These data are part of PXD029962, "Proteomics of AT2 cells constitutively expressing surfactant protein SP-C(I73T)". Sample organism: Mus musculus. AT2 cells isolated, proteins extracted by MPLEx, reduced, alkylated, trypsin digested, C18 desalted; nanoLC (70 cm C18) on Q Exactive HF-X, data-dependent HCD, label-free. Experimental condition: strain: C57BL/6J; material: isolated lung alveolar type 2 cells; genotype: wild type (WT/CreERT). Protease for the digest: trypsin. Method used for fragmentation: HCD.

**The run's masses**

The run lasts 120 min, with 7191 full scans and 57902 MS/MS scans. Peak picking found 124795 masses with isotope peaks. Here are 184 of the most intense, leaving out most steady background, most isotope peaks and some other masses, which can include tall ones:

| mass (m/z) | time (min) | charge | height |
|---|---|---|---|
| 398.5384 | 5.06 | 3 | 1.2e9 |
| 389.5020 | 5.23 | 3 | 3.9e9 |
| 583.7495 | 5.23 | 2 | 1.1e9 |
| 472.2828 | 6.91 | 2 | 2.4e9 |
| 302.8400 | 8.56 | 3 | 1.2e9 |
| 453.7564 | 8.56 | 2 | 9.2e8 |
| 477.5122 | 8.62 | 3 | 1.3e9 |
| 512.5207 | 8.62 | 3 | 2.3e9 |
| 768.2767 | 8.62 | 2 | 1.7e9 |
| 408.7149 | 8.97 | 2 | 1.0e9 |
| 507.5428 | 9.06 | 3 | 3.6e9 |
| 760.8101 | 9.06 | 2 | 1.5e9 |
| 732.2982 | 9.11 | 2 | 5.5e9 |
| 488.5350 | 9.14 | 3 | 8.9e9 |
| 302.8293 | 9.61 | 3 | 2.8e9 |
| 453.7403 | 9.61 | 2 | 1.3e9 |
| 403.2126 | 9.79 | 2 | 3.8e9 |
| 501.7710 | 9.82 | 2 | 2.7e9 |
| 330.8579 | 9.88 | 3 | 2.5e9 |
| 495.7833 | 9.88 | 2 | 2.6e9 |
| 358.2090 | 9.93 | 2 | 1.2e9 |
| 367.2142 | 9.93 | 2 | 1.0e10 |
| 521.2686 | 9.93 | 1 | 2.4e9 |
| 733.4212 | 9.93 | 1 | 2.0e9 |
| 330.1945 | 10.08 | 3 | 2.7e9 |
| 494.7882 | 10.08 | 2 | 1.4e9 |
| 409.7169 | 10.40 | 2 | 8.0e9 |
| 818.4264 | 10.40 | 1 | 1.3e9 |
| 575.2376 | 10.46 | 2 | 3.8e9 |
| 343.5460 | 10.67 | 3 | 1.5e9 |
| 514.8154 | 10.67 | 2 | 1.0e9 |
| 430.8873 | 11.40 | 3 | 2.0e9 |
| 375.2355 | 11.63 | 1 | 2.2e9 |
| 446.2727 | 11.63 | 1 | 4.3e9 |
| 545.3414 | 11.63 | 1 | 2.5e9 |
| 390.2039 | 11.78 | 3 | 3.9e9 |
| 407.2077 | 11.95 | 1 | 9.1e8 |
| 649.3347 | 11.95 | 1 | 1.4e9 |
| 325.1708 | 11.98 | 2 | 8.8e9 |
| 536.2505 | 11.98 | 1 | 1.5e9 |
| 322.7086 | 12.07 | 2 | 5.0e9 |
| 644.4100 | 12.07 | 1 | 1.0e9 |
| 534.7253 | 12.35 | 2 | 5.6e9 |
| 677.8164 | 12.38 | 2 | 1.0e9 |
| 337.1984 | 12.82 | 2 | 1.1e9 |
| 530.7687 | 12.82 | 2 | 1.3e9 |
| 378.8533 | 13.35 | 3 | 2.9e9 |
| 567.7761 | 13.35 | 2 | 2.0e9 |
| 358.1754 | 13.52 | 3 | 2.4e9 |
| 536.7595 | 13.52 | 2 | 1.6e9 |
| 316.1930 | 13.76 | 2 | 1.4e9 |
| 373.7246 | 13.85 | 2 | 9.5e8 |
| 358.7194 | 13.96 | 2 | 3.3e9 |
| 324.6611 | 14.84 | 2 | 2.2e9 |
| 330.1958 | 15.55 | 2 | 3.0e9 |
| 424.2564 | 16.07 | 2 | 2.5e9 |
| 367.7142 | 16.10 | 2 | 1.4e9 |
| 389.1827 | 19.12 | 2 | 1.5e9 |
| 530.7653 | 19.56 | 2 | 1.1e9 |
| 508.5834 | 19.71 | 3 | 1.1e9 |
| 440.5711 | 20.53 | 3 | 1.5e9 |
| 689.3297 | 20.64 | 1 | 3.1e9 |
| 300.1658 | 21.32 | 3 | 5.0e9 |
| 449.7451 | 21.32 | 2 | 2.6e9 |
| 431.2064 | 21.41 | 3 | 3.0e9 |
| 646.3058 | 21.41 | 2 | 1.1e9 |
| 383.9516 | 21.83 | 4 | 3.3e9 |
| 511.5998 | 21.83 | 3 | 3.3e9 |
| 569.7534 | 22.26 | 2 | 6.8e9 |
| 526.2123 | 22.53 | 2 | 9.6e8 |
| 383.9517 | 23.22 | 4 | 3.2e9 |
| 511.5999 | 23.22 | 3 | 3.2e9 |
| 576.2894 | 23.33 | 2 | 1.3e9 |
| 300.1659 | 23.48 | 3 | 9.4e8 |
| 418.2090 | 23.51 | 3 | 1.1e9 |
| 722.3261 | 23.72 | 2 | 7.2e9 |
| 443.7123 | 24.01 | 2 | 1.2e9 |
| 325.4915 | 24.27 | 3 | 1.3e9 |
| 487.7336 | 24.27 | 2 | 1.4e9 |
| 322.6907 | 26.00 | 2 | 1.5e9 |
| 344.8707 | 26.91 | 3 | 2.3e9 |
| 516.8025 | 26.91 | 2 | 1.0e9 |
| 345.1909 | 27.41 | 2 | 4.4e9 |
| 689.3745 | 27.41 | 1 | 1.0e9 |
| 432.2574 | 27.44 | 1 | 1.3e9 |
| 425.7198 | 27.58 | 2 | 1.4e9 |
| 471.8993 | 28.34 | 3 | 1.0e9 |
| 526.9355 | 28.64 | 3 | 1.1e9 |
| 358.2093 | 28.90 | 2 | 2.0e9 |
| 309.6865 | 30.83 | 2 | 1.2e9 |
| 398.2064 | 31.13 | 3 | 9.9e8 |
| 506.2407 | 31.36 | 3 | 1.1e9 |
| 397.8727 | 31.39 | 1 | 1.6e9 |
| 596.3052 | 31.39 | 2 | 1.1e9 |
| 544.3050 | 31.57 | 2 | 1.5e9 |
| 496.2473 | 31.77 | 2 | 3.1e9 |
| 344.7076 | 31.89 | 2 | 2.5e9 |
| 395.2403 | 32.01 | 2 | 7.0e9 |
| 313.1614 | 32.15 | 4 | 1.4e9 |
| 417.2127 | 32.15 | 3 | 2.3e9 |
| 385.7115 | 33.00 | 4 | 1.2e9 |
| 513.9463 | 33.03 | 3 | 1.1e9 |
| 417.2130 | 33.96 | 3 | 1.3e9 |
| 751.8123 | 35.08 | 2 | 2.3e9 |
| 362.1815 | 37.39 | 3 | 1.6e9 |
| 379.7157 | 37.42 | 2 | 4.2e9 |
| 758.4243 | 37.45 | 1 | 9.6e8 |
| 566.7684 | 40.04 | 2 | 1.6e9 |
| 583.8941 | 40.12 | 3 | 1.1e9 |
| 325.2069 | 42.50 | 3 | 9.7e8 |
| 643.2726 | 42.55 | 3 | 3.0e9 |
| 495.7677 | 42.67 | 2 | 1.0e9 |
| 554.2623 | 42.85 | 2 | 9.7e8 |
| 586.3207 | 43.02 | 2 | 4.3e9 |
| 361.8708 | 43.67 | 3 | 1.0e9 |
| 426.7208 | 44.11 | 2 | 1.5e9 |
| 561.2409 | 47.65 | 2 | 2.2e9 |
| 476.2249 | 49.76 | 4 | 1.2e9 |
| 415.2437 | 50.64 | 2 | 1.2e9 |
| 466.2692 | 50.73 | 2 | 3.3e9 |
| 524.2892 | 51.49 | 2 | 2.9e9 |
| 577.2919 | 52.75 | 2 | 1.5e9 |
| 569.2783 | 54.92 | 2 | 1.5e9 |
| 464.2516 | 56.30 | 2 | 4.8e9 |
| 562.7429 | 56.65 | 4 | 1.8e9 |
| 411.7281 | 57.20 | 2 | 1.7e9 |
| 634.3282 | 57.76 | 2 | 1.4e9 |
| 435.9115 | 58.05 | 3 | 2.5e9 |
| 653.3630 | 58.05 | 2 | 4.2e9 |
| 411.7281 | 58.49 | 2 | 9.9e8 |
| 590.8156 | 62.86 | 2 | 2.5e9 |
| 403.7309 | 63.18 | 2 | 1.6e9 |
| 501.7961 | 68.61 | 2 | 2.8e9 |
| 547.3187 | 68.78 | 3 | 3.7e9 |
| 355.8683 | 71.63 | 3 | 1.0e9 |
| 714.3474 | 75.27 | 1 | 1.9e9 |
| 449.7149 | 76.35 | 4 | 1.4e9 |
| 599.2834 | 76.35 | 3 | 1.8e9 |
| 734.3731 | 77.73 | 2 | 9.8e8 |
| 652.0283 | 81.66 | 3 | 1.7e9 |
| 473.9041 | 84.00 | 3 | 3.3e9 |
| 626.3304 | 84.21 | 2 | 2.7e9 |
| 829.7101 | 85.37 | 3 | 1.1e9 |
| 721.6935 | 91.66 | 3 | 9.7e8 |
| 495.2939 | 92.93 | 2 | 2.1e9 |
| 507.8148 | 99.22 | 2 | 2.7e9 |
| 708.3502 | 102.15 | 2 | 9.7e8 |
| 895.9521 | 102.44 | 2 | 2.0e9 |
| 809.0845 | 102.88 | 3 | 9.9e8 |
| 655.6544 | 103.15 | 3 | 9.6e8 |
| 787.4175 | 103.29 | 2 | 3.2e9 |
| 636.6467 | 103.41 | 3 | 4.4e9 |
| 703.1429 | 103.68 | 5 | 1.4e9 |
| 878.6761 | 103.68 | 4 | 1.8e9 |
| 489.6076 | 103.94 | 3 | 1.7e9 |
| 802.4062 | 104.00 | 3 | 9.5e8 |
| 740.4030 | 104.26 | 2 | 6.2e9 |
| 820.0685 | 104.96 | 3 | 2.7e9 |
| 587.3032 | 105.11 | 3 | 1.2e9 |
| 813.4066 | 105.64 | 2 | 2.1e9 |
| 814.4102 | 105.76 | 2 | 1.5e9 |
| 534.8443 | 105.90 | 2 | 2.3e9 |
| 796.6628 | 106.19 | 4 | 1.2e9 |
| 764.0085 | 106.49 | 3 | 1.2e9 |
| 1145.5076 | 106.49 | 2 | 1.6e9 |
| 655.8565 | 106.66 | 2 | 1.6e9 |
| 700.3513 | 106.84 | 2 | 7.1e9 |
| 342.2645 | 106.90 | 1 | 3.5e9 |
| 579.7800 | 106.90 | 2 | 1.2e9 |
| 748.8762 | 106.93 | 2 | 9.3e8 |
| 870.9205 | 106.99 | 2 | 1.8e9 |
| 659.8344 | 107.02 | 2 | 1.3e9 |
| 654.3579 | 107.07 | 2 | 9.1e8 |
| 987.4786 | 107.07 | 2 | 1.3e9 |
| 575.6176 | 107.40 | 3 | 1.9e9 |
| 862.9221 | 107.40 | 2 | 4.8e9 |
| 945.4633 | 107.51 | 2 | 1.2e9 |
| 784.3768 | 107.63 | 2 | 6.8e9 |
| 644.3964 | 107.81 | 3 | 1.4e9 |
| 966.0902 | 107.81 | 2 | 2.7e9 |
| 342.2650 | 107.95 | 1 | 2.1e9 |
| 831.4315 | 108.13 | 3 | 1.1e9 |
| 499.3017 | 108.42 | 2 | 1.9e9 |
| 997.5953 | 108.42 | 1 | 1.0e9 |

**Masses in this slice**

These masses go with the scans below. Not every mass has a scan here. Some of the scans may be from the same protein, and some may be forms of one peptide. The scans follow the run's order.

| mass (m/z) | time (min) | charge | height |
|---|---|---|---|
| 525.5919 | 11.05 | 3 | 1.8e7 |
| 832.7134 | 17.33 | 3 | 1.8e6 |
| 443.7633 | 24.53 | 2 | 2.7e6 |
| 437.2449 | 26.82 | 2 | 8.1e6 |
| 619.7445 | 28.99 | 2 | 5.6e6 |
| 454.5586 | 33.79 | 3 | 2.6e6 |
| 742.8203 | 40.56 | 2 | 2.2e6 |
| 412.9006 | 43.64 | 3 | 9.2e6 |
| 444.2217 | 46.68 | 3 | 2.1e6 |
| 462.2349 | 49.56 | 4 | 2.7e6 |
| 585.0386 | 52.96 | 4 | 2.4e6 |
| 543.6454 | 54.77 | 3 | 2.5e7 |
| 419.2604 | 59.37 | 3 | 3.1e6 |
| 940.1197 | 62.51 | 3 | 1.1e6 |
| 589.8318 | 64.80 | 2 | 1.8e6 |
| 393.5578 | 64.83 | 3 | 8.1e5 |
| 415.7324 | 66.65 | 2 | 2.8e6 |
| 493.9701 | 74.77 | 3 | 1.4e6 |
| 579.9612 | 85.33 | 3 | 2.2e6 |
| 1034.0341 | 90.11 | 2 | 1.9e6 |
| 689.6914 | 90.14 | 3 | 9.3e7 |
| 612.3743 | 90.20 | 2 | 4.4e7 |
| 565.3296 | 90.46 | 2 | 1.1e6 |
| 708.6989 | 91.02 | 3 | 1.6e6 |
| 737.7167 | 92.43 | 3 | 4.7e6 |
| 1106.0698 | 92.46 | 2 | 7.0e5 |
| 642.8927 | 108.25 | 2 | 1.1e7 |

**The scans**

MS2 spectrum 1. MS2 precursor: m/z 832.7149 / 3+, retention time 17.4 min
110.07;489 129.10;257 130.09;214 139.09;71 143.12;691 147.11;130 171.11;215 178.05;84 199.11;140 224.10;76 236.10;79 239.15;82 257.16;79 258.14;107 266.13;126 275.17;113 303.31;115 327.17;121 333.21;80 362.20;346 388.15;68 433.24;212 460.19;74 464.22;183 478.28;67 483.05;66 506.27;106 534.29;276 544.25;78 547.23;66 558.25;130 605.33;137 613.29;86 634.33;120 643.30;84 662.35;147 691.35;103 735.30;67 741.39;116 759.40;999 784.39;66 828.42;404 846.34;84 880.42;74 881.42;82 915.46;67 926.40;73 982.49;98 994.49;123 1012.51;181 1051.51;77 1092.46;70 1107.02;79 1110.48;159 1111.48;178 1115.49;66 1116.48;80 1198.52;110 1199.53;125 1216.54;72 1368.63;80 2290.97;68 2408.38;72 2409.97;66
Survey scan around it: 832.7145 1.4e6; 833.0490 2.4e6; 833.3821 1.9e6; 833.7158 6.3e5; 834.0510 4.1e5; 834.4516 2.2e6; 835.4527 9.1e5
Matches:
- GLPTHQGPGHSSETPSS[Phospho]PGATASQK: 95%
Protein: Copper-transporting ATPase 2 (Atp7b, Q64446)
Peak annotations: 110.07 (immonium H) | 129.10 (y1-18) | 130.09 (y1-17) | 143.12 (a2) | 147.11 (y1) | 171.11 (b2) | 199.11 (int PT) | 257.16 (y2-18) | 258.14 (y2-17) | 266.13 (int HQ) | 275.17 (y2) | 327.17 (int PGAT) | 362.20 (y3) | 433.24 (y4) | 464.22 (int PTHQ) | 478.28 (a5) | 506.27 (b5) | 534.29 (y5) | 547.23 (y11-17(2+)) | 605.33 (y6) | 634.33 (b6) | 643.30 (b13(2+)) | 662.35 (y7) | 691.35 (b7) | 741.39 (y8-18) | 759.40 (y8) | 828.42 (y9-98) | 915.46 (y10-98) | 926.40 (y9) | 982.49 (b10) | 1012.51 (y11-98) | 1051.51 (b11-18) | 1110.48 (y11) | 1111.48 (b23(2+)) | 1368.63 (b14-18)

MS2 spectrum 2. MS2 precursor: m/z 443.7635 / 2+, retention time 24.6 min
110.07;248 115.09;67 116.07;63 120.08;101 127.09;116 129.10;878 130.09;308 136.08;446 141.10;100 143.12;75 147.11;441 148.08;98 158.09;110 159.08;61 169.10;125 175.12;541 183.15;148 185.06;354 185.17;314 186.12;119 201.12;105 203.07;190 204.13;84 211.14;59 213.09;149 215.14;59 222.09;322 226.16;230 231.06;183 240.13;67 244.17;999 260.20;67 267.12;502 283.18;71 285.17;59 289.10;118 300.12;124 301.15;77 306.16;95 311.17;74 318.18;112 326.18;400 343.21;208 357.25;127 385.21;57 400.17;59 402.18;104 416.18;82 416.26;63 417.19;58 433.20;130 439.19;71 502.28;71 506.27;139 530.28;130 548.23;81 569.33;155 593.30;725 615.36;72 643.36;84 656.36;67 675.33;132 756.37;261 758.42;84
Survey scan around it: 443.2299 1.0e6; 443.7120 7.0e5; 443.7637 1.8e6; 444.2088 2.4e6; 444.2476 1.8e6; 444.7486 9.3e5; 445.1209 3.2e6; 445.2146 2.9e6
Matches:
- QC[Carbamidomethyl]KLLPK: 80%
- MLRELPK: 15%
The fragments do not clearly separate these candidates.
Protein: Pecanex-like protein 2 (Pcnx2, Q5DU28), if the peptide is right
Peak annotations (first sequence): 129.10 (y1-18) | 130.09 (y1-17) | 147.11 (y1) | 226.16 (y2-18) | 244.17 (y2) | 289.10 (b2) | 357.25 (y3) | 400.17 (b3-17) | 417.19 (b3) | 502.28 (a4) | 530.28 (b4) | 615.36 (a5) | 643.36 (b5)
Looks chimeric with: MYSYPAR [z=2] - 175.12 (y1) | 343.21 (y3) | 506.27 (y4) | 593.30 (y5) | 756.37 (y6)

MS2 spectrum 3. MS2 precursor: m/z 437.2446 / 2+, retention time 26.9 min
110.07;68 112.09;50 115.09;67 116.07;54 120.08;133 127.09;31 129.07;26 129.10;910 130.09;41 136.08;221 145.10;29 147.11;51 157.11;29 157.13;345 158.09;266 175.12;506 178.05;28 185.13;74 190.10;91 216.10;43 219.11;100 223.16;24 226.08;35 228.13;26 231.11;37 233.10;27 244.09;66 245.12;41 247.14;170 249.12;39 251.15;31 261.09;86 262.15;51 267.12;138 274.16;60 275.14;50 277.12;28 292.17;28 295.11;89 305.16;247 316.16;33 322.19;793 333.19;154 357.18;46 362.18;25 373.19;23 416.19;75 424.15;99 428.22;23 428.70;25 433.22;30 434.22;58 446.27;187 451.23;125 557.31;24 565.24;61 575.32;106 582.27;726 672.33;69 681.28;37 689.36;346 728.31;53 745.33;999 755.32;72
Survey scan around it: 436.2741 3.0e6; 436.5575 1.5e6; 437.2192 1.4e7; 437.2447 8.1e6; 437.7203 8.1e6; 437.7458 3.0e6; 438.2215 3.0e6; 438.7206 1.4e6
Matches:
- ALNELASR: 99%
Protein: Laminin subunit alpha-5 (Lama5, Q61001)
Peak annotations: 112.09 (immonium R-17) | 157.11 (y1-18) | 157.13 (a2) | 158.09 (y1-17) | 175.12 (y1) | 185.13 (b2) | 245.12 (y2-17) | 262.15 (y2) | 316.16 (y3-17) | 333.19 (y3) | 357.18 (int LNE) | 428.22 (b4) | 446.27 (y4) | 557.31 (y5-18) | 575.32 (y5) | 672.33 (y6-17) | 689.36 (y6)

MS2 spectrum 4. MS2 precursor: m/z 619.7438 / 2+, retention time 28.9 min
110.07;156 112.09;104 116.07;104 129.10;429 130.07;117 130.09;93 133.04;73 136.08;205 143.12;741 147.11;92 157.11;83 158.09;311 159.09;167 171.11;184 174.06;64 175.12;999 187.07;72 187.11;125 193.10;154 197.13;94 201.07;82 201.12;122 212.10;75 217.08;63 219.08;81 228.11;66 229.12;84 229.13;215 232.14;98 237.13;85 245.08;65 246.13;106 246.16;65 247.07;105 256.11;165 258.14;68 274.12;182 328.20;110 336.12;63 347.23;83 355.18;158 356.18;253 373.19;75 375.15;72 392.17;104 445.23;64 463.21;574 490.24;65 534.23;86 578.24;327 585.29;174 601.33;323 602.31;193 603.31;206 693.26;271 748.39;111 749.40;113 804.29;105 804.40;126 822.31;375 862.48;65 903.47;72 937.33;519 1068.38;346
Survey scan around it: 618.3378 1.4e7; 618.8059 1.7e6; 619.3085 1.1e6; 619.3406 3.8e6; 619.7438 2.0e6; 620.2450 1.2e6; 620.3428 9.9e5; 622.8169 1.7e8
Matches:
- GIMDEDDAC[Carbamidomethyl]GR: 99%
Protein: Junction plakoglobin (Jup, Q02257)
Peak annotations: 112.09 (immonium R-17) | 133.04 (immonium C(cam)) | 143.12 (a2) | 157.11 (y1-18) | 158.09 (y1-17) | 171.11 (b2) | 175.12 (y1) | 187.07 (int DA) | 217.08 (int DE-28) | 219.08 (int MD-28) | 232.14 (y2) | 245.08 (int DE) | 247.07 (int MD) | 375.15 (y3-17) | 392.17 (y3) | 463.21 (y4) | 578.24 (y5) | 693.26 (y6) | 804.29 (y7-18) | 822.31 (y7) | 937.33 (y8) | 1068.38 (y9)

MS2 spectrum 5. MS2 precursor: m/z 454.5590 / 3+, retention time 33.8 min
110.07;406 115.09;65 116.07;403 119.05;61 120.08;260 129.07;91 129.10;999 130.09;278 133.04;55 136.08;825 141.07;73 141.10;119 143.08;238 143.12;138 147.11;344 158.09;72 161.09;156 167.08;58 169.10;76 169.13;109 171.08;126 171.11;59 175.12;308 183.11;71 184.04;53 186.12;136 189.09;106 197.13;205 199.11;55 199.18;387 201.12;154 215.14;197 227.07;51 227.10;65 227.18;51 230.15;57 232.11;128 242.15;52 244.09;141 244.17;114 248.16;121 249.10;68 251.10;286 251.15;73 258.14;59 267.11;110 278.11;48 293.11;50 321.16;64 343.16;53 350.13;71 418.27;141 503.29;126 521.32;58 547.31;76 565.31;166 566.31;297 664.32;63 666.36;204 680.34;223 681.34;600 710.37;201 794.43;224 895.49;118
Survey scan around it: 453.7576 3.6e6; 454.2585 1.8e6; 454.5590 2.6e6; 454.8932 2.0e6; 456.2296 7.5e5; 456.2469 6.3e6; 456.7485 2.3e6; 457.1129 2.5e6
Matches:
- STDYGKYEGLTK: 99%
Protein: Exocyst complex component 1 (Exoc1, Q8R3S6)
Peak annotations: 116.07 (y2-17(2+)) | 129.10 (y1-18) | 130.09 (y1-17) | 136.08 (immonium Y) | 147.11 (y1) | 161.09 (a2) | 171.08 (b2-18) | 189.09 (b2) | 201.12 (y4-17(2+)) | 230.15 (y2-18) | 248.16 (y2) | 350.13 (int YEG) | 418.27 (y4) | 547.31 (y5) | 710.37 (y6) | 895.49 (y8)

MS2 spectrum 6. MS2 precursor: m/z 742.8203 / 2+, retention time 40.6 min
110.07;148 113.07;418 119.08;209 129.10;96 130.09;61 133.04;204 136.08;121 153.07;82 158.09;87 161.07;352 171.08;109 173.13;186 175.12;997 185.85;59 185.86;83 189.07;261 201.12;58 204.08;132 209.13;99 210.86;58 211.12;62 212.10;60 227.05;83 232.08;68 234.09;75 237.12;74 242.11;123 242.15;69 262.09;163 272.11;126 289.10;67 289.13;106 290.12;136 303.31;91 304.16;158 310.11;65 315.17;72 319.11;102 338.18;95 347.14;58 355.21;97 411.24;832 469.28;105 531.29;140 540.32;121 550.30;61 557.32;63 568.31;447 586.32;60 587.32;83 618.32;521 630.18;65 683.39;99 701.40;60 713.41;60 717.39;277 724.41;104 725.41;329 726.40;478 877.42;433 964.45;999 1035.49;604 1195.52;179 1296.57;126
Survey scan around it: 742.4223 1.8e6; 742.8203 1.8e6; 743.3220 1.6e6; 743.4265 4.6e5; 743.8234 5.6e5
Matches:
- GMTC[Carbamidomethyl]ASC[Carbamidomethyl]VSNIER: 99%
Protein: Copper-transporting ATPase 2 (Atp7b, Q64446)
Peak annotations: 133.04 (immonium C(cam)) | 158.09 (y1-17) | 161.07 (a2) | 175.12 (y1) | 189.07 (b2) | 204.08 (int C[Carbamidomethyl]A-28) | 232.08 (int C[Carbamidomethyl]A) | 234.09 (int TC[Carbamidomethyl]-28) | 262.09 (int TC[Carbamidomethyl]) | 272.11 (b3-18) | 290.12 (b3) | 304.16 (y2) | 315.17 (int SNI) | 319.11 (int C[Carbamidomethyl]AS) | 347.14 (int SC[Carbamidomethyl]V) | 531.29 (y4) | 618.32 (y5) | 717.39 (y6) | 877.42 (y7) | 964.45 (y8) | 1035.49 (y9) | 1195.52 (y10) | 1296.57 (y11)

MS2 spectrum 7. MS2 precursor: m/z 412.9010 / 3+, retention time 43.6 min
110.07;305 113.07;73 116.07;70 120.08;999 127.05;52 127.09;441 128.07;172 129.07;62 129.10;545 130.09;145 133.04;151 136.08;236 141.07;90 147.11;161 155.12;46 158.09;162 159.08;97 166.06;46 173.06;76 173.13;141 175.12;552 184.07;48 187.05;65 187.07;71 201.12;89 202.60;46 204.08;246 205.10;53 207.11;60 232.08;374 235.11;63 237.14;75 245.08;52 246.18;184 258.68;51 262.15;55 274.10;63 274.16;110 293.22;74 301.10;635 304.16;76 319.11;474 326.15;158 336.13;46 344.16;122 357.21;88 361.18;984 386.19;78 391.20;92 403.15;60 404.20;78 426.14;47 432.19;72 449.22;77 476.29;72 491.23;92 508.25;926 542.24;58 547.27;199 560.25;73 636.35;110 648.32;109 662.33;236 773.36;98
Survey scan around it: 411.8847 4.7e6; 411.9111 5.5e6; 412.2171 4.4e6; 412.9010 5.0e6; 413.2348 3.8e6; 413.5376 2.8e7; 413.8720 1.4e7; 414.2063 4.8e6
Matches:
- LKYALTGDEVK: 90%
Protein: Small ribosomal subunit protein eS4 (Rps4x, P62702)
Peak annotations: 129.10 (y1-18) | 130.09 (y1-17) | 136.08 (immonium Y) | 147.11 (y1) | 246.18 (y2) | 357.21 (y3-18) | 476.29 (b4) | 547.27 (y5) | 648.32 (y6)

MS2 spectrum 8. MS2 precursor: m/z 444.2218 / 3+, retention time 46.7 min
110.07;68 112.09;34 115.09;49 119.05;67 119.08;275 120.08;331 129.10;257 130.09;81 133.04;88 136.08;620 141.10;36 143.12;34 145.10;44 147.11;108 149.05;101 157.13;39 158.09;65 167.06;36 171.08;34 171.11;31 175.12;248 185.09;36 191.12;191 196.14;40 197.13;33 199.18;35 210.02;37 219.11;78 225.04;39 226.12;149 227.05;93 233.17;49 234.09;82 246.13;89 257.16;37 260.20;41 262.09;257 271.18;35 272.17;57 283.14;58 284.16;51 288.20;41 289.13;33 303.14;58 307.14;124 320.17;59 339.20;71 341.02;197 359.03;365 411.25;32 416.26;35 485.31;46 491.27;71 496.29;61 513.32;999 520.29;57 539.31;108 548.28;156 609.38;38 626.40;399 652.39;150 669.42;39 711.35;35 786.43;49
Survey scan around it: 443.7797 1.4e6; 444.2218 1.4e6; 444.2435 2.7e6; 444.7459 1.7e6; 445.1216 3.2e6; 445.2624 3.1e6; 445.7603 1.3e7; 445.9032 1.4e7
Matches:
- YRVEYEALC[Carbamidomethyl]K: 99%
Protein: Intraflagellar transport protein 20 homolog (Ift20, Q61025)
Peak annotations: 112.09 (immonium R-17) | 129.10 (y1-18) | 130.09 (y1-17) | 133.04 (immonium C(cam)) | 136.08 (immonium Y) | 147.11 (y1) | 289.13 (y2-18) | 303.14 (b2-17) | 307.14 (y2) | 320.17 (b2) | 491.27 (y4) | 520.29 (a4) | 548.28 (b4) | 711.35 (b5)
Looks chimeric with: TC[Carbamidomethyl]LPQIR [z=2] - 175.12 (y1) | 262.09 (b2) | 288.20 (y2) | 416.26 (y3) | 513.32 (y4) | 626.40 (y5) | 786.43 (y6)

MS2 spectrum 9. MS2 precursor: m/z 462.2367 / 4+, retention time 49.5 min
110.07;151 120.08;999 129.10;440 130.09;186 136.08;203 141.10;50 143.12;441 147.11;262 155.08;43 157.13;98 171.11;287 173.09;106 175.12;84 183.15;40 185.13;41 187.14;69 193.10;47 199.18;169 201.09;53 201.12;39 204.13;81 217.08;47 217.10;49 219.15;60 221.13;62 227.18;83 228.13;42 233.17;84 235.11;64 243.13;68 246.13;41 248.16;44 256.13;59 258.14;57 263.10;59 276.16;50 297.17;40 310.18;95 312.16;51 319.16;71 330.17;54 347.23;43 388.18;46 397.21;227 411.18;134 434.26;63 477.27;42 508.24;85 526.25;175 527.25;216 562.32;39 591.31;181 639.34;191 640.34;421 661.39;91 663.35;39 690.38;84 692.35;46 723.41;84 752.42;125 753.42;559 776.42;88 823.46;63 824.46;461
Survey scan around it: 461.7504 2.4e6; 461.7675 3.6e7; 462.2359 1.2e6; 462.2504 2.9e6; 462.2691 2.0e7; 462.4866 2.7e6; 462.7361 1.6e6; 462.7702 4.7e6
Matches:
- C[Carbamidomethyl]LHPLASETFVSK[Carbamidomethyl]DGK: 75%
Protein: Four and a half LIM domains protein 1 (Fhl1, P97447), if the peptide is right
Peak annotations: 110.07 (immonium H) | 120.08 (immonium F) | 129.10 (y1-18) | 130.09 (y1-17) | 147.11 (y1) | 204.13 (y2) | 246.13 (a2) | 319.16 (y3) | 388.18 (int SK[Carbamidomethyl]D) | 411.18 (b3) | 591.31 (y5) | 690.38 (y6) | 692.35 (b6)

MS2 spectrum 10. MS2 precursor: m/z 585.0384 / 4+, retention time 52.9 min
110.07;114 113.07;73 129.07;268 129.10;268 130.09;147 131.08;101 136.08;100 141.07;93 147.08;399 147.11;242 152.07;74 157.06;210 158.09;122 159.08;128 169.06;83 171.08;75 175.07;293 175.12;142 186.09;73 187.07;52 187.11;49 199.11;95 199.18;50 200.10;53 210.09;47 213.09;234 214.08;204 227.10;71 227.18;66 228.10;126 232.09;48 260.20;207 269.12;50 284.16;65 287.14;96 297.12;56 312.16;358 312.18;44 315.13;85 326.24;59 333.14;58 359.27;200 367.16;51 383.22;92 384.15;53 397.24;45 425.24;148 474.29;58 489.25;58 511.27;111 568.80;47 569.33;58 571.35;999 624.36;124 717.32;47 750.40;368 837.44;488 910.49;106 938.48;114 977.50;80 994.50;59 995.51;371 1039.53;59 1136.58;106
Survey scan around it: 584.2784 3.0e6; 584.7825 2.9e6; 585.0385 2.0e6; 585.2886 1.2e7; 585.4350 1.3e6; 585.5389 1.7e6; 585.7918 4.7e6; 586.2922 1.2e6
Matches:
- NAGEIGEMKDGVPEGTQLQAHR: 90%
Protein: Isoform 2 of Y-box-binding protein 3 (Ybx3, Q9JKB3-2) (or a close relative)
Peak annotations: 110.07 (immonium H) | 158.09 (a2) | 169.06 (b2-17) | 175.12 (y1) | 186.09 (b2) | 312.18 (y2) | 383.22 (y3) | 511.27 (y4) | 568.80 (y10(2+)) | 624.36 (y5) | 910.49 (y8) | 1039.53 (y9) | 1136.58 (y10)

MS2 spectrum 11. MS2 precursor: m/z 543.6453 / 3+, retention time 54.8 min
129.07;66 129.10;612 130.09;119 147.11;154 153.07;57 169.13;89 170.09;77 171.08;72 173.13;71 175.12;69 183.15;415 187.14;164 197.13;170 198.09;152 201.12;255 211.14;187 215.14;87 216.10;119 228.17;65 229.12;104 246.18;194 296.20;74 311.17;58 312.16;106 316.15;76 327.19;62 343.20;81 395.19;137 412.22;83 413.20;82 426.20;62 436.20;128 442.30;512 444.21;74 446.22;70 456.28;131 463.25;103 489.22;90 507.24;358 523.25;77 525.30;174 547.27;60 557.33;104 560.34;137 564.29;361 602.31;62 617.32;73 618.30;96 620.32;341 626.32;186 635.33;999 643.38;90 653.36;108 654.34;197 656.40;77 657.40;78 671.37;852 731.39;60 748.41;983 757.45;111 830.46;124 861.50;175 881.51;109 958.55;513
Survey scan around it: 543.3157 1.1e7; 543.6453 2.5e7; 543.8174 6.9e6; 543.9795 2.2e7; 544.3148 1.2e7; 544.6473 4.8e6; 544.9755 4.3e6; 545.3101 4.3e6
Matches:
- KVDLSQPLIATC[Carbamidomethyl]RK: 99%
Protein: Thiosulfate sulfurtransferase (Tst, P52196)
Peak annotations: 129.10 (y1-18) | 130.09 (y1-17) | 147.11 (y1) | 173.13 (int LS-28) | 198.09 (int SQ-18) | 201.12 (int LS) | 211.14 (b2-17) | 216.10 (int SQ) | 228.17 (b2) | 229.12 (int DL) | 316.15 (int DLS) | 327.19 (b6-18(2+)) | 343.20 (b3) | 444.21 (int DLSQ) | 446.22 (y3-17) | 456.28 (b4) | 463.25 (y3) | 489.22 (int ATC[Carbamidomethyl]R) | 525.30 (b5-18) | 547.27 (y4-17) | 564.29 (y4) | 617.32 (y5-18) | 618.30 (y5-17) | 635.33 (y5) | 643.38 (a6) | 653.36 (b6-18) | 654.34 (b6-17) | 671.37 (b6) | 731.39 (y6-17) | 748.41 (y6) | 861.50 (y7) | 881.51 (b8) | 958.55 (y8)

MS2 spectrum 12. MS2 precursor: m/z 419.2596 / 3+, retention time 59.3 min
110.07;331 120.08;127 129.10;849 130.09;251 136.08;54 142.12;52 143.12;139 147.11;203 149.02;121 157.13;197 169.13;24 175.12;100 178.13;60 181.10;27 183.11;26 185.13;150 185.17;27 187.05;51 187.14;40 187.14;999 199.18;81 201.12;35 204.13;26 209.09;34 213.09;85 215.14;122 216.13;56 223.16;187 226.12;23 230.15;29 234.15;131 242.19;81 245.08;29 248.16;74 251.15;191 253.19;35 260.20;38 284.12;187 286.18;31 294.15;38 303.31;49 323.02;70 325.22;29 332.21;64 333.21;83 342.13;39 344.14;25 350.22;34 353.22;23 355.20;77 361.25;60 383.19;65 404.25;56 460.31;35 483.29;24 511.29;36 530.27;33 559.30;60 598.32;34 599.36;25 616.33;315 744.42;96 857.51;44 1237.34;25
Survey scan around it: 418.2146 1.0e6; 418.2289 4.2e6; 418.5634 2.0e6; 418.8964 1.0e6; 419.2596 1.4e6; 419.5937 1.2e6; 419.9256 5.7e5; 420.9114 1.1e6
Matches:
- TLALIKPDAVSK: 99%
Protein: Nucleoside diphosphate kinase homolog 7 (Nme7, Q9QXL8)
Peak annotations: 129.10 (y1-18) | 130.09 (y1-17) | 147.11 (y1) | 187.14 (a2) | 215.14 (b2) | 216.13 (y2-18) | 234.15 (y2) | 284.12 (int PDA) | 286.18 (b3) | 333.21 (y3) | 383.19 (int PDAV) | 404.25 (y4) | 598.32 (y6-18) | 616.33 (y6) | 744.42 (y7) | 857.51 (y8)

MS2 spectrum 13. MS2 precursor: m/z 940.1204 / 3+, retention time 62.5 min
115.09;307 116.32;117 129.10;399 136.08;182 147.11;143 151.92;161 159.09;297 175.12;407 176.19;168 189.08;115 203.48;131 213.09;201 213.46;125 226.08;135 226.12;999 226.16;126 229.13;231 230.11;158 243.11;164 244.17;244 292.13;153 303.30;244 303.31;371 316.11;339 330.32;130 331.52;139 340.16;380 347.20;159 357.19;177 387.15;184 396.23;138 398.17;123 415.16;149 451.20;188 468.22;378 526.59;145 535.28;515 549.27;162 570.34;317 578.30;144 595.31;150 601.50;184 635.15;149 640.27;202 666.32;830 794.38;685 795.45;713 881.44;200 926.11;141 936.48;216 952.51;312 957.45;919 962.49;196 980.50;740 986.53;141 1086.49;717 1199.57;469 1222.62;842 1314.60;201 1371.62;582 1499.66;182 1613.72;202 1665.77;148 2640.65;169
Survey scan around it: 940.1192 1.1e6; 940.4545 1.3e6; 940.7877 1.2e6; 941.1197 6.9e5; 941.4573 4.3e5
Matches:
- KTTTYTQGVPQNQGDLEYQMSTTAR: 99%
Protein: Junction plakoglobin (Jup, Q02257)
Peak annotations: 136.08 (immonium Y) | 175.12 (y1) | 226.12 (int PQ) | 229.13 (y2-17) | 230.11 (int TQ) | 243.11 (int QN) | 292.13 (int YQ) | 340.16 (int PQN) | 347.20 (y3) | 415.16 (int NQGD) | 468.22 (int PQNQ) | 535.28 (y5) | 595.31 (b5) | 640.27 (int PQNQGD) | 666.32 (y6) | 794.38 (y7) | 881.44 (b8) | 952.51 (a9) | 957.45 (y8) | 962.49 (b9-18) | 980.50 (b9) | 1086.49 (y9) | 1199.57 (y10) | 1314.60 (y11) | 1371.62 (y12) | 1613.72 (y14)

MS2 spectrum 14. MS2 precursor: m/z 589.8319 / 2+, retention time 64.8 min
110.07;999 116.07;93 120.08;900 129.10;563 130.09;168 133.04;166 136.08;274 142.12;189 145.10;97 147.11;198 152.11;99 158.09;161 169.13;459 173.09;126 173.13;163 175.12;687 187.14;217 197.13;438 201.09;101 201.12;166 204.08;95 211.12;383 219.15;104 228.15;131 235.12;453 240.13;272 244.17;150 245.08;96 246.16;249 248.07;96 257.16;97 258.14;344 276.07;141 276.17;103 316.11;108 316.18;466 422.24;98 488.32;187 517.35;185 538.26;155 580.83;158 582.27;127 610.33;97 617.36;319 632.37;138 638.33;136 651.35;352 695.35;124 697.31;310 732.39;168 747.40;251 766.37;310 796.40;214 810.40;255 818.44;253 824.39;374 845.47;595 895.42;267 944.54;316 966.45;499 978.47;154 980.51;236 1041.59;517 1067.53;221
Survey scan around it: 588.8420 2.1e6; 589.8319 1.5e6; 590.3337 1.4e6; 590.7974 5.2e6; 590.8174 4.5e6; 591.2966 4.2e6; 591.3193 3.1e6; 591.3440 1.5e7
Matches:
- HPVLDESLIR: 99%
Protein: SUN domain-containing protein 1 (Sun1, Q9D666)
Peak annotations: 110.07 (immonium H) | 158.09 (y1-17) | 175.12 (y1) | 235.12 (b2) | 316.18 (b3-18) | 488.32 (y4) | 580.83 (parent-18(2+)) | 617.36 (y5) | 732.39 (y6) | 845.47 (y7) | 944.54 (y8) | 1041.59 (y9)
Looks chimeric with: ARPPSEGEFVDC[Carbamidomethyl]FQK [z=3] - 147.11 (y1) | 228.15 (b2) | 422.24 (y3) | 582.27 (y4) | 638.33 (b6) | 695.35 (b7) | 824.39 (b8)

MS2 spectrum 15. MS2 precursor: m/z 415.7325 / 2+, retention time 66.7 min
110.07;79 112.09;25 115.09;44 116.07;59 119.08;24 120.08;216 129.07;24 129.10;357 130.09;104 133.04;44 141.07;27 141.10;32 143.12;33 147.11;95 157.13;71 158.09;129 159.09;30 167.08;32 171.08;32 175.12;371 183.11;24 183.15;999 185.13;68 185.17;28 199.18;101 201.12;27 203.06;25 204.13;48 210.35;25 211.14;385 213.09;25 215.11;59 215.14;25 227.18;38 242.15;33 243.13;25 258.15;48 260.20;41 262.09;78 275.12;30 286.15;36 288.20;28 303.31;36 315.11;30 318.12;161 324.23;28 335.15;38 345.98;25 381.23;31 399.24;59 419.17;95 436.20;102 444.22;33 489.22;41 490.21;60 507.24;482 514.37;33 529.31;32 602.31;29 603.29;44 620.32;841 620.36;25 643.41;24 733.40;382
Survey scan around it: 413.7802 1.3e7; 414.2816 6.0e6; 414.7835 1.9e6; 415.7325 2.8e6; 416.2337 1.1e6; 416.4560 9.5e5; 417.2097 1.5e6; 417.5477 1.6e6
Matches:
- PLIATC[Carbamidomethyl]R: 99%
Protein: Thiosulfate sulfurtransferase (Tst, P52196)
Peak annotations: 112.09 (immonium R-17) | 133.04 (immonium C(cam)) | 157.13 (int IA-28) | 158.09 (y1-17) | 175.12 (y1) | 183.15 (a2) | 185.13 (int IA) | 199.18 (int LI-28) | 211.14 (b2) | 227.18 (int LI) | 262.09 (int TC[Carbamidomethyl]) | 318.12 (y2-17) | 324.23 (b3) | 335.15 (y2) | 419.17 (y3-17) | 436.20 (y3) | 489.22 (y4-18) | 490.21 (y4-17) | 507.24 (y4) | 602.31 (y5-18) | 603.29 (y5-17) | 620.32 (y5) | 733.40 (y6)

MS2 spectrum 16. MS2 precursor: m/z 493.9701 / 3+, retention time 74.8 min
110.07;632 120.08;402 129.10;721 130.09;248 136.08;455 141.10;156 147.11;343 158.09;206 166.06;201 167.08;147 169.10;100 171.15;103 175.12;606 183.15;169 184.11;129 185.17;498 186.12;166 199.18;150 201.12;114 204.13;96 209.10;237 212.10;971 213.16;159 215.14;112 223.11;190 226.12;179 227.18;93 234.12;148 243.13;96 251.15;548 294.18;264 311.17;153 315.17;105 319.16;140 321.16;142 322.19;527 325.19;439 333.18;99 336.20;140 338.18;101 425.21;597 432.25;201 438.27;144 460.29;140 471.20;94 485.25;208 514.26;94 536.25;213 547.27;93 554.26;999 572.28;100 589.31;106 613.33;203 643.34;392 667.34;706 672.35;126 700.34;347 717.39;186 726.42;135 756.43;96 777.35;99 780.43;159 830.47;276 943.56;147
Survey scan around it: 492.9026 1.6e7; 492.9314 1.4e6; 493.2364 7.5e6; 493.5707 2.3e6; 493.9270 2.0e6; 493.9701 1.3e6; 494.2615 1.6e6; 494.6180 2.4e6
Matches:
- IVPNILLEQGK[Carbamidomethyl]AK: 40%
Protein: Citrate synthase, mitochondrial (Cs, Q9CZU6), if the peptide is right
Peak annotations: 129.10 (y1-18) | 130.09 (y1-17) | 147.11 (y1) | 185.17 (a2) | 201.12 (y2-17) | 213.16 (b2) | 460.29 (y4) | 717.39 (y6) | 830.47 (y7) | 943.56 (y8)

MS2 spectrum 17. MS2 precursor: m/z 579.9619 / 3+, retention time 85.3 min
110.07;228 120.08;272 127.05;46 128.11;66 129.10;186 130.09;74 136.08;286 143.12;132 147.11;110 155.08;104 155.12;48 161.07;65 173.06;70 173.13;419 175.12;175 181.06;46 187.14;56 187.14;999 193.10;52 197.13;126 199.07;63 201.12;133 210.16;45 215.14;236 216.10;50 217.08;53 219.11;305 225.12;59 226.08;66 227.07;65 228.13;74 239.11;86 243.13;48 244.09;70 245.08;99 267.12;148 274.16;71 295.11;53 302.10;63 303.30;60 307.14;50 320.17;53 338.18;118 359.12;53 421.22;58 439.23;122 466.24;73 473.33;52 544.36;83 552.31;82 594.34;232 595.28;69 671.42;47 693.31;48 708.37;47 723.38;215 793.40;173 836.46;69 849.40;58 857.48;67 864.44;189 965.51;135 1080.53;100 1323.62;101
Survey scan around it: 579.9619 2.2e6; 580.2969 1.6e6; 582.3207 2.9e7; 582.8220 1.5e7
Matches:
- TLSINEDEIEGSFRK: 99%
Protein: Liprin-beta-2 (Ppfibp2, O35711)
Peak annotations: 120.08 (immonium F) | 129.10 (y1-18) | 130.09 (y1-17) | 147.11 (y1) | 187.14 (a2) | 197.13 (b2-18) | 215.14 (b2) | 359.12 (int NED) | 594.34 (y5) | 723.38 (y6) | 836.46 (y7) | 965.51 (y8) | 1080.53 (y9) | 1323.62 (y11)

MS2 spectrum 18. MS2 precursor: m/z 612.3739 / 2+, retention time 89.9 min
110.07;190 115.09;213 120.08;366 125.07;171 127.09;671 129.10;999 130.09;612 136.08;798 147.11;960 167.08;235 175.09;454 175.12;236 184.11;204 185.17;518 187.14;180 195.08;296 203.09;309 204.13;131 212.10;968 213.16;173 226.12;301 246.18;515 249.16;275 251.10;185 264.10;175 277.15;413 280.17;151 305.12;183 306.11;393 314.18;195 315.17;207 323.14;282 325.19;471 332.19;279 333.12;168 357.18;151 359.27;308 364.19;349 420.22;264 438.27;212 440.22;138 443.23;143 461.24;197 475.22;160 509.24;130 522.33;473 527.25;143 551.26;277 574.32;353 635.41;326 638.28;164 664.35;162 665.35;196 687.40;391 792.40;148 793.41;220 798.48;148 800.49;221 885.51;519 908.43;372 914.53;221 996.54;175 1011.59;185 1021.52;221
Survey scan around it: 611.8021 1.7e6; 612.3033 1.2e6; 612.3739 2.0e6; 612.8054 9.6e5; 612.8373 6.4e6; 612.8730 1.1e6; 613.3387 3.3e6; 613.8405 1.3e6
Matches:
- IVPNILLEQGK: 99%
Protein: Citrate synthase, mitochondrial (Cs, Q9CZU6)
Peak annotations: 129.10 (y1-18) | 130.09 (y1-17) | 147.11 (y1) | 185.17 (a2) | 204.13 (y2) | 213.16 (b2) | 314.18 (y3-18) | 315.17 (y3-17) | 325.19 (int PNI) | 332.19 (y3) | 438.27 (int PNIL) | 443.23 (y4-18) | 461.24 (y4) | 574.32 (y5) | 687.40 (y6) | 800.49 (y7) | 914.53 (y8) | 1011.59 (y9)
Looks chimeric with: NPQSYLYLVK [z=2] - 212.10 (b2) | 246.18 (y2) | 359.27 (y3) | 522.33 (y4) | 635.41 (y5) | 798.48 (y6) | 885.51 (y7)

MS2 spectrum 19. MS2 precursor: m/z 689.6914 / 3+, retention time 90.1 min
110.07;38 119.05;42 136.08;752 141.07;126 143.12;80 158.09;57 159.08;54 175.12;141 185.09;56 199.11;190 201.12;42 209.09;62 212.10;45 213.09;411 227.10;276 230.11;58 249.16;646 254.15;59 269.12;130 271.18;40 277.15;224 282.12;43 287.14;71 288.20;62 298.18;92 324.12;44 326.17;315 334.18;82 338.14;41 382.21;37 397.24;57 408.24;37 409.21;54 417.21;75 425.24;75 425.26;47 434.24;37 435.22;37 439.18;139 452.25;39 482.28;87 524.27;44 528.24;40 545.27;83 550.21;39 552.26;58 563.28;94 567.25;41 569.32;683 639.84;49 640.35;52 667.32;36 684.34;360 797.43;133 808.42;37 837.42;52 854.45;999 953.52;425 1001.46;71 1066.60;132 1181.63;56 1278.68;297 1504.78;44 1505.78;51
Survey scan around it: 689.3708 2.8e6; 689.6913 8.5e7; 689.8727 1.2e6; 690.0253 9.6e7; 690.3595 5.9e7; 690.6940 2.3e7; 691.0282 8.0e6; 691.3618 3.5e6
Matches:
- YLGTQPEPDIVGLDSGHIR: 99%
Protein: Thiosulfate sulfurtransferase (Tst, P52196)
Peak annotations: 110.07 (immonium H) | 136.08 (immonium Y) | 141.07 (int GT-18) | 158.09 (y1-17) | 159.08 (int GT) | 175.12 (y1) | 185.09 (int PD-28) | 199.11 (int PE-28) | 209.09 (int PE-18) | 212.10 (int TQ-18) | 213.09 (int PD) | 227.10 (int PE) | 230.11 (int TQ) | 249.16 (a2) | 269.12 (int GTQ-18) | 271.18 (y2-17) | 277.15 (b2) | 282.12 (int SGH) | 287.14 (int GTQ) | 288.20 (y2) | 326.17 (int PDI) | 334.18 (b3) | 408.24 (y3-17) | 417.21 (b4-18) | 425.24 (int PDIV) | 425.26 (y3) | 435.22 (b4) | 439.18 (int PEPD) | 482.28 (y4) | 545.27 (b5-18) | 552.26 (int PEPDI) | 563.28 (b5) | 569.32 (y5) | 639.84 (y12(2+)) | 640.35 (y12(2+) 13C) | 667.32 (y6-17) | 684.34 (y6) | 797.43 (y7) | 837.42 (y8-17) | 854.45 (y8) | 953.52 (y9) | 1001.46 (b9) | 1066.60 (y10) | 1181.63 (y11) | 1278.68 (y12) | 1504.78 (y14) | 1505.78 (y14 13C)

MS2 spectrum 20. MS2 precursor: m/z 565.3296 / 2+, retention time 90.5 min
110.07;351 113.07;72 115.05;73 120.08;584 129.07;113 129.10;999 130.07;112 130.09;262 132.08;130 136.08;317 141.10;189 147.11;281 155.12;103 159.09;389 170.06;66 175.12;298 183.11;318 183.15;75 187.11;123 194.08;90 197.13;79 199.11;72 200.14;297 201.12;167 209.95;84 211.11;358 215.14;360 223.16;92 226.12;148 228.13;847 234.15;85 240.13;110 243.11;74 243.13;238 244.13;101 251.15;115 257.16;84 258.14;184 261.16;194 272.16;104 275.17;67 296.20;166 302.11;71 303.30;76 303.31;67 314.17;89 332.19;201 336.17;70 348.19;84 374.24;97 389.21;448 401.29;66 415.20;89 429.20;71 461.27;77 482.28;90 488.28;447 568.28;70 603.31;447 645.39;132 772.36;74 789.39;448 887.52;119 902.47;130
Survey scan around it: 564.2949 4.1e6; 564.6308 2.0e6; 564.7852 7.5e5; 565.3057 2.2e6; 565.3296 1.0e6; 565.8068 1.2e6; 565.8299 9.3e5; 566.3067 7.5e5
Matches:
- IEELTGLLNK: 90%
Protein: Liprin-beta-2 (Ppfibp2, O35711)
Peak annotations: 129.10 (y1-18) | 130.09 (y1-17) | 147.11 (y1) | 215.14 (a2) | 243.13 (b2) | 244.13 (y2-17) | 261.16 (y2) | 374.24 (y3) | 645.39 (y6) | 887.52 (y8)
Looks chimeric with: LNIWDVGGQK [z=2] - 228.13 (b2) | 275.17 (y2) | 332.19 (y3) | 389.21 (y4) | 488.28 (y5) | 603.31 (y6) | 789.39 (y7) | 902.47 (y8)

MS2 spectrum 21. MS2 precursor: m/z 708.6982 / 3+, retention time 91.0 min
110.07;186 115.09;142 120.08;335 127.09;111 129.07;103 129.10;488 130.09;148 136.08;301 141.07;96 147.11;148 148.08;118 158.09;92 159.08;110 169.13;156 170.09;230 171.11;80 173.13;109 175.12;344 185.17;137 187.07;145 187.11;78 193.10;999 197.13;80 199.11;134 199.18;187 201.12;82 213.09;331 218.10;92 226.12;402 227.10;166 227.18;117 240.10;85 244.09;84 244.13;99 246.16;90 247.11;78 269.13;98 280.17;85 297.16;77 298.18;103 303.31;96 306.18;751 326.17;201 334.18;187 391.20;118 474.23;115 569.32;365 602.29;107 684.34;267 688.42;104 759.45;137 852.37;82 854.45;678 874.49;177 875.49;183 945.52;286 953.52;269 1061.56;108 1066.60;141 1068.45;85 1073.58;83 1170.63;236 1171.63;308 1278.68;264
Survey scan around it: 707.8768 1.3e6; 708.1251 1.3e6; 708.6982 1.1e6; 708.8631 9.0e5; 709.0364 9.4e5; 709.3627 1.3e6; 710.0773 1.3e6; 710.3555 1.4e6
Compared with scan 19, the neutral mass is about 57.02 Da heavier. The peaks in common include scan 19's y1, y5, y6, y8, y9, y10 and y12. Shifted by that mass: scan 19's b2 to 334.18, b3 to 391.20.
Matches:
- [Carbamidomethyl]-YLGTQPEPDIVGLDSGHIR: 70%
Protein: Thiosulfate sulfurtransferase (Tst, P52196), if the peptide is right
Peak annotations: 110.07 (immonium H) | 136.08 (immonium Y) | 141.07 (int GT-18) | 158.09 (y1-17) | 159.08 (int GT) | 171.11 (int LG) | 175.12 (y1) | 193.10 (a1) | 199.11 (int PE-28) | 213.09 (int PD) | 226.12 (int QP) | 227.10 (int PE) | 306.18 (a2) | 326.17 (int PDI) | 334.18 (b2) | 391.20 (b3) | 474.23 (b4-18) | 569.32 (y5) | 602.29 (b5-18) | 684.34 (y6) | 854.45 (y8) | 953.52 (y9) | 1066.60 (y10) | 1278.68 (y12)

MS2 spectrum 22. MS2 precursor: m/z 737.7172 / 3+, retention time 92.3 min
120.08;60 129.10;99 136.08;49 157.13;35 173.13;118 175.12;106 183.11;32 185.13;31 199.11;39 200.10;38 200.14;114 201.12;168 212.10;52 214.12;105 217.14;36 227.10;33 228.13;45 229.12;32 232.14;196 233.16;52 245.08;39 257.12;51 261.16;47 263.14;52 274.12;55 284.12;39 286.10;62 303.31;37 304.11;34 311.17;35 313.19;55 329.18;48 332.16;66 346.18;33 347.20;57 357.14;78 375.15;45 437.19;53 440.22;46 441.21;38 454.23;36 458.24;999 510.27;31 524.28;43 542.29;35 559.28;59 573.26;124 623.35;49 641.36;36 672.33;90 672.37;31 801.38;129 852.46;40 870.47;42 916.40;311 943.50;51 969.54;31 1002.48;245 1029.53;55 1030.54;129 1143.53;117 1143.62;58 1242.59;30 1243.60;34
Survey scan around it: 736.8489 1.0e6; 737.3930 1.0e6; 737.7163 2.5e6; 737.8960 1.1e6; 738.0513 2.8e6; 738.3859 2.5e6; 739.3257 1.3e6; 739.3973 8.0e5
Matches:
- LAQQTVATGVVNIDEVDPEGR: 99%
Protein: Lamin-B2 (Lmnb2, P21619)
Peak annotations: 157.13 (a2) | 175.12 (y1) | 185.13 (b2) | 199.11 (int PE-28) | 200.10 (int AQ) | 200.14 (int NI-28) | 214.12 (int VN) | 227.10 (int PE) | 228.13 (int NI) | 229.12 (int ID) | 232.14 (y2) | 245.08 (int DE) | 257.12 (int QQ) | 284.12 (int PEG) | 311.17 (int QTV-18) | 313.19 (b3) | 329.18 (int QTV) | 440.22 (y4-18) | 441.21 (y4-17) | 458.24 (y4) | 524.28 (b5-18) | 542.29 (b5) | 573.26 (y5) | 623.35 (b6-18) | 641.36 (b6) | 672.33 (y6) | 801.38 (y7) | 852.46 (b9-18) | 870.47 (b9) | 916.40 (y8) | 969.54 (b10) | 1143.53 (y10) | 1242.59 (y11) | 1243.60 (y11 13C)
Looks chimeric with: SIMISGNVLPDATR [z=2] - 201.12 (b2) | 332.16 (b3) | 347.20 (y3) | 559.28 (y5) | 672.37 (y6) | 1029.53 (y10)

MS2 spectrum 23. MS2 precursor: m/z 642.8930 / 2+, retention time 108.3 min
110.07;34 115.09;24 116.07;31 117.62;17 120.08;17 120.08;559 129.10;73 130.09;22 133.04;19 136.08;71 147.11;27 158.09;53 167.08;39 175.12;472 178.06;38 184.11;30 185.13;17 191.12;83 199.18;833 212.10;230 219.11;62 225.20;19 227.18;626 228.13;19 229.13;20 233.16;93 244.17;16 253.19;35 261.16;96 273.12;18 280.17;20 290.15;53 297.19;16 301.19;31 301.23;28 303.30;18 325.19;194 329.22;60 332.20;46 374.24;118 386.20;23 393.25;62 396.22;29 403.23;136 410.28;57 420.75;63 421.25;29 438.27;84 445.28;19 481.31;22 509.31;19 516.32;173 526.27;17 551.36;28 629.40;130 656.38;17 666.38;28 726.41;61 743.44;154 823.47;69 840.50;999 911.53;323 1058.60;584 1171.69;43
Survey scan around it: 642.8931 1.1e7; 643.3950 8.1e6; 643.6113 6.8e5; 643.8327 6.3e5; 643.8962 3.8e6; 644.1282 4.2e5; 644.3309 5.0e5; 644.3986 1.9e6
Matches:
- LLFAPNLLLDR: 90%
Protein: Estrogen receptor (Esr1, P19785)
Peak annotations: 120.08 (immonium F) | 158.09 (y1-17) | 175.12 (y1) | 184.11 (int PN-28) | 191.12 (int FA-28) | 199.18 (a2) | 212.10 (int PN) | 219.11 (int FA) | 227.18 (b2) | 228.13 (int NL) | 233.16 (int LF-28) | 261.16 (int LF) | 273.12 (y2-17) | 290.15 (y2) | 325.19 (int PNL) | 332.20 (int LFA) | 374.24 (b3) | 386.20 (y3-17) | 396.22 (int APNL) | 403.23 (y3) | 420.75 (y7(2+)) | 438.27 (int PNLL) | 445.28 (b4) | 516.32 (y4) | 551.36 (int PNLLL) | 629.40 (y5) | 656.38 (b6) | 666.38 (int PNLLLD) | 726.41 (y6-17) | 743.44 (y6) | 823.47 (y7-17) | 840.50 (y7) | 911.53 (y8) | 1058.60 (y9) | 1171.69 (y10)

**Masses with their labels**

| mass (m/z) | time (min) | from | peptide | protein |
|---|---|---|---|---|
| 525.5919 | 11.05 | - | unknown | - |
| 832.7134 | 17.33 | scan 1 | GLPTHQGPGHSSETPSS[Phospho]PGATASQK | Atp7b |
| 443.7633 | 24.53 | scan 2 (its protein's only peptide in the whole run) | QC[Carbamidomethyl]KLLPK (uncertain) | Pcnx2, if the peptide is right (rests on one peptide) |
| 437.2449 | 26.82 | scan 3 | ALNELASR | Lama5 |
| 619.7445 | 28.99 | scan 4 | GIMDEDDAC[Carbamidomethyl]GR | Jup |
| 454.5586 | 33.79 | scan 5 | STDYGKYEGLTK | Exoc1 |
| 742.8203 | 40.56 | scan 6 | GMTC[Carbamidomethyl]ASC[Carbamidomethyl]VSNIER | Atp7b |
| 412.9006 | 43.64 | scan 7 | LKYALTGDEVK | Rps4x |
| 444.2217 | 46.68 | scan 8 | YRVEYEALC[Carbamidomethyl]K | Ift20 |
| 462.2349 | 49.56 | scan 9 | C[Carbamidomethyl]LHPLASETFVSK[Carbamidomethyl]DGK (uncertain) | Fhl1, if the peptide is right |
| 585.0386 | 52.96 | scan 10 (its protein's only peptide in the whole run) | NAGEIGEMKDGVPEGTQLQAHR | Ybx3 (or a close relative) (rests on one peptide) |
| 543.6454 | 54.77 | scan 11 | KVDLSQPLIATC[Carbamidomethyl]RK | Tst |
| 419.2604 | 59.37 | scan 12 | TLALIKPDAVSK | Nme7 |
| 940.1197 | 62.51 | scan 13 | KTTTYTQGVPQNQGDLEYQMSTTAR | Jup |
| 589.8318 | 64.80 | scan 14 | HPVLDESLIR | Sun1 |
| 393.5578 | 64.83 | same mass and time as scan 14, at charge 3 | HPVLDESLIR | Sun1 |
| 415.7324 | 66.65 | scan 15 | PLIATC[Carbamidomethyl]R | Tst |
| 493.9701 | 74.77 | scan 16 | IVPNILLEQGK[Carbamidomethyl]AK (only a guess) | Cs, if the peptide is right |
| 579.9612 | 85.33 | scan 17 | TLSINEDEIEGSFRK | Ppfibp2 |
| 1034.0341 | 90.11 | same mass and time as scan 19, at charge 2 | YLGTQPEPDIVGLDSGHIR | Tst |
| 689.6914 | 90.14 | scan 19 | YLGTQPEPDIVGLDSGHIR | Tst |
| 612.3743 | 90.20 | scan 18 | IVPNILLEQGK | Cs |
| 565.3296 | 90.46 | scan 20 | IEELTGLLNK | Ppfibp2 |
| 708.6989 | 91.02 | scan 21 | [Carbamidomethyl]-YLGTQPEPDIVGLDSGHIR (uncertain) | Tst, if the peptide is right |
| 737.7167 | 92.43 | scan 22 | LAQQTVATGVVNIDEVDPEGR | Lmnb2 |
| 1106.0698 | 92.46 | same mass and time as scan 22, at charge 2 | LAQQTVATGVVNIDEVDPEGR | Lmnb2 |
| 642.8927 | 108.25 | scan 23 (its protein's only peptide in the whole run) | LLFAPNLLLDR | Esr1 (rests on one peptide) |

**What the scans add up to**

- Scans 1 and 6: 2 peptides of Copper-transporting ATPase 2 (Atp7b, Q64446). These scans cover residues 467-491 and 498-510 of its 1462 residues.
- Scans 4 and 13: 2 peptides of Junction plakoglobin (Jup, Q02257). These scans cover residues 41-51 and 57-81 of its 745 residues.
- Scans 11, 15 and 19: 3 peptides of Thiosulfate sulfurtransferase (Tst, P52196). These scans cover residues 188-206 and 237-250 of its 297 residues. Scan 21 may belong here too.
- Scans 17 and 20: 2 peptides of Liprin-beta-2 (Ppfibp2, O35711). These scans cover residues 299-308 and 326-340 of its 882 residues.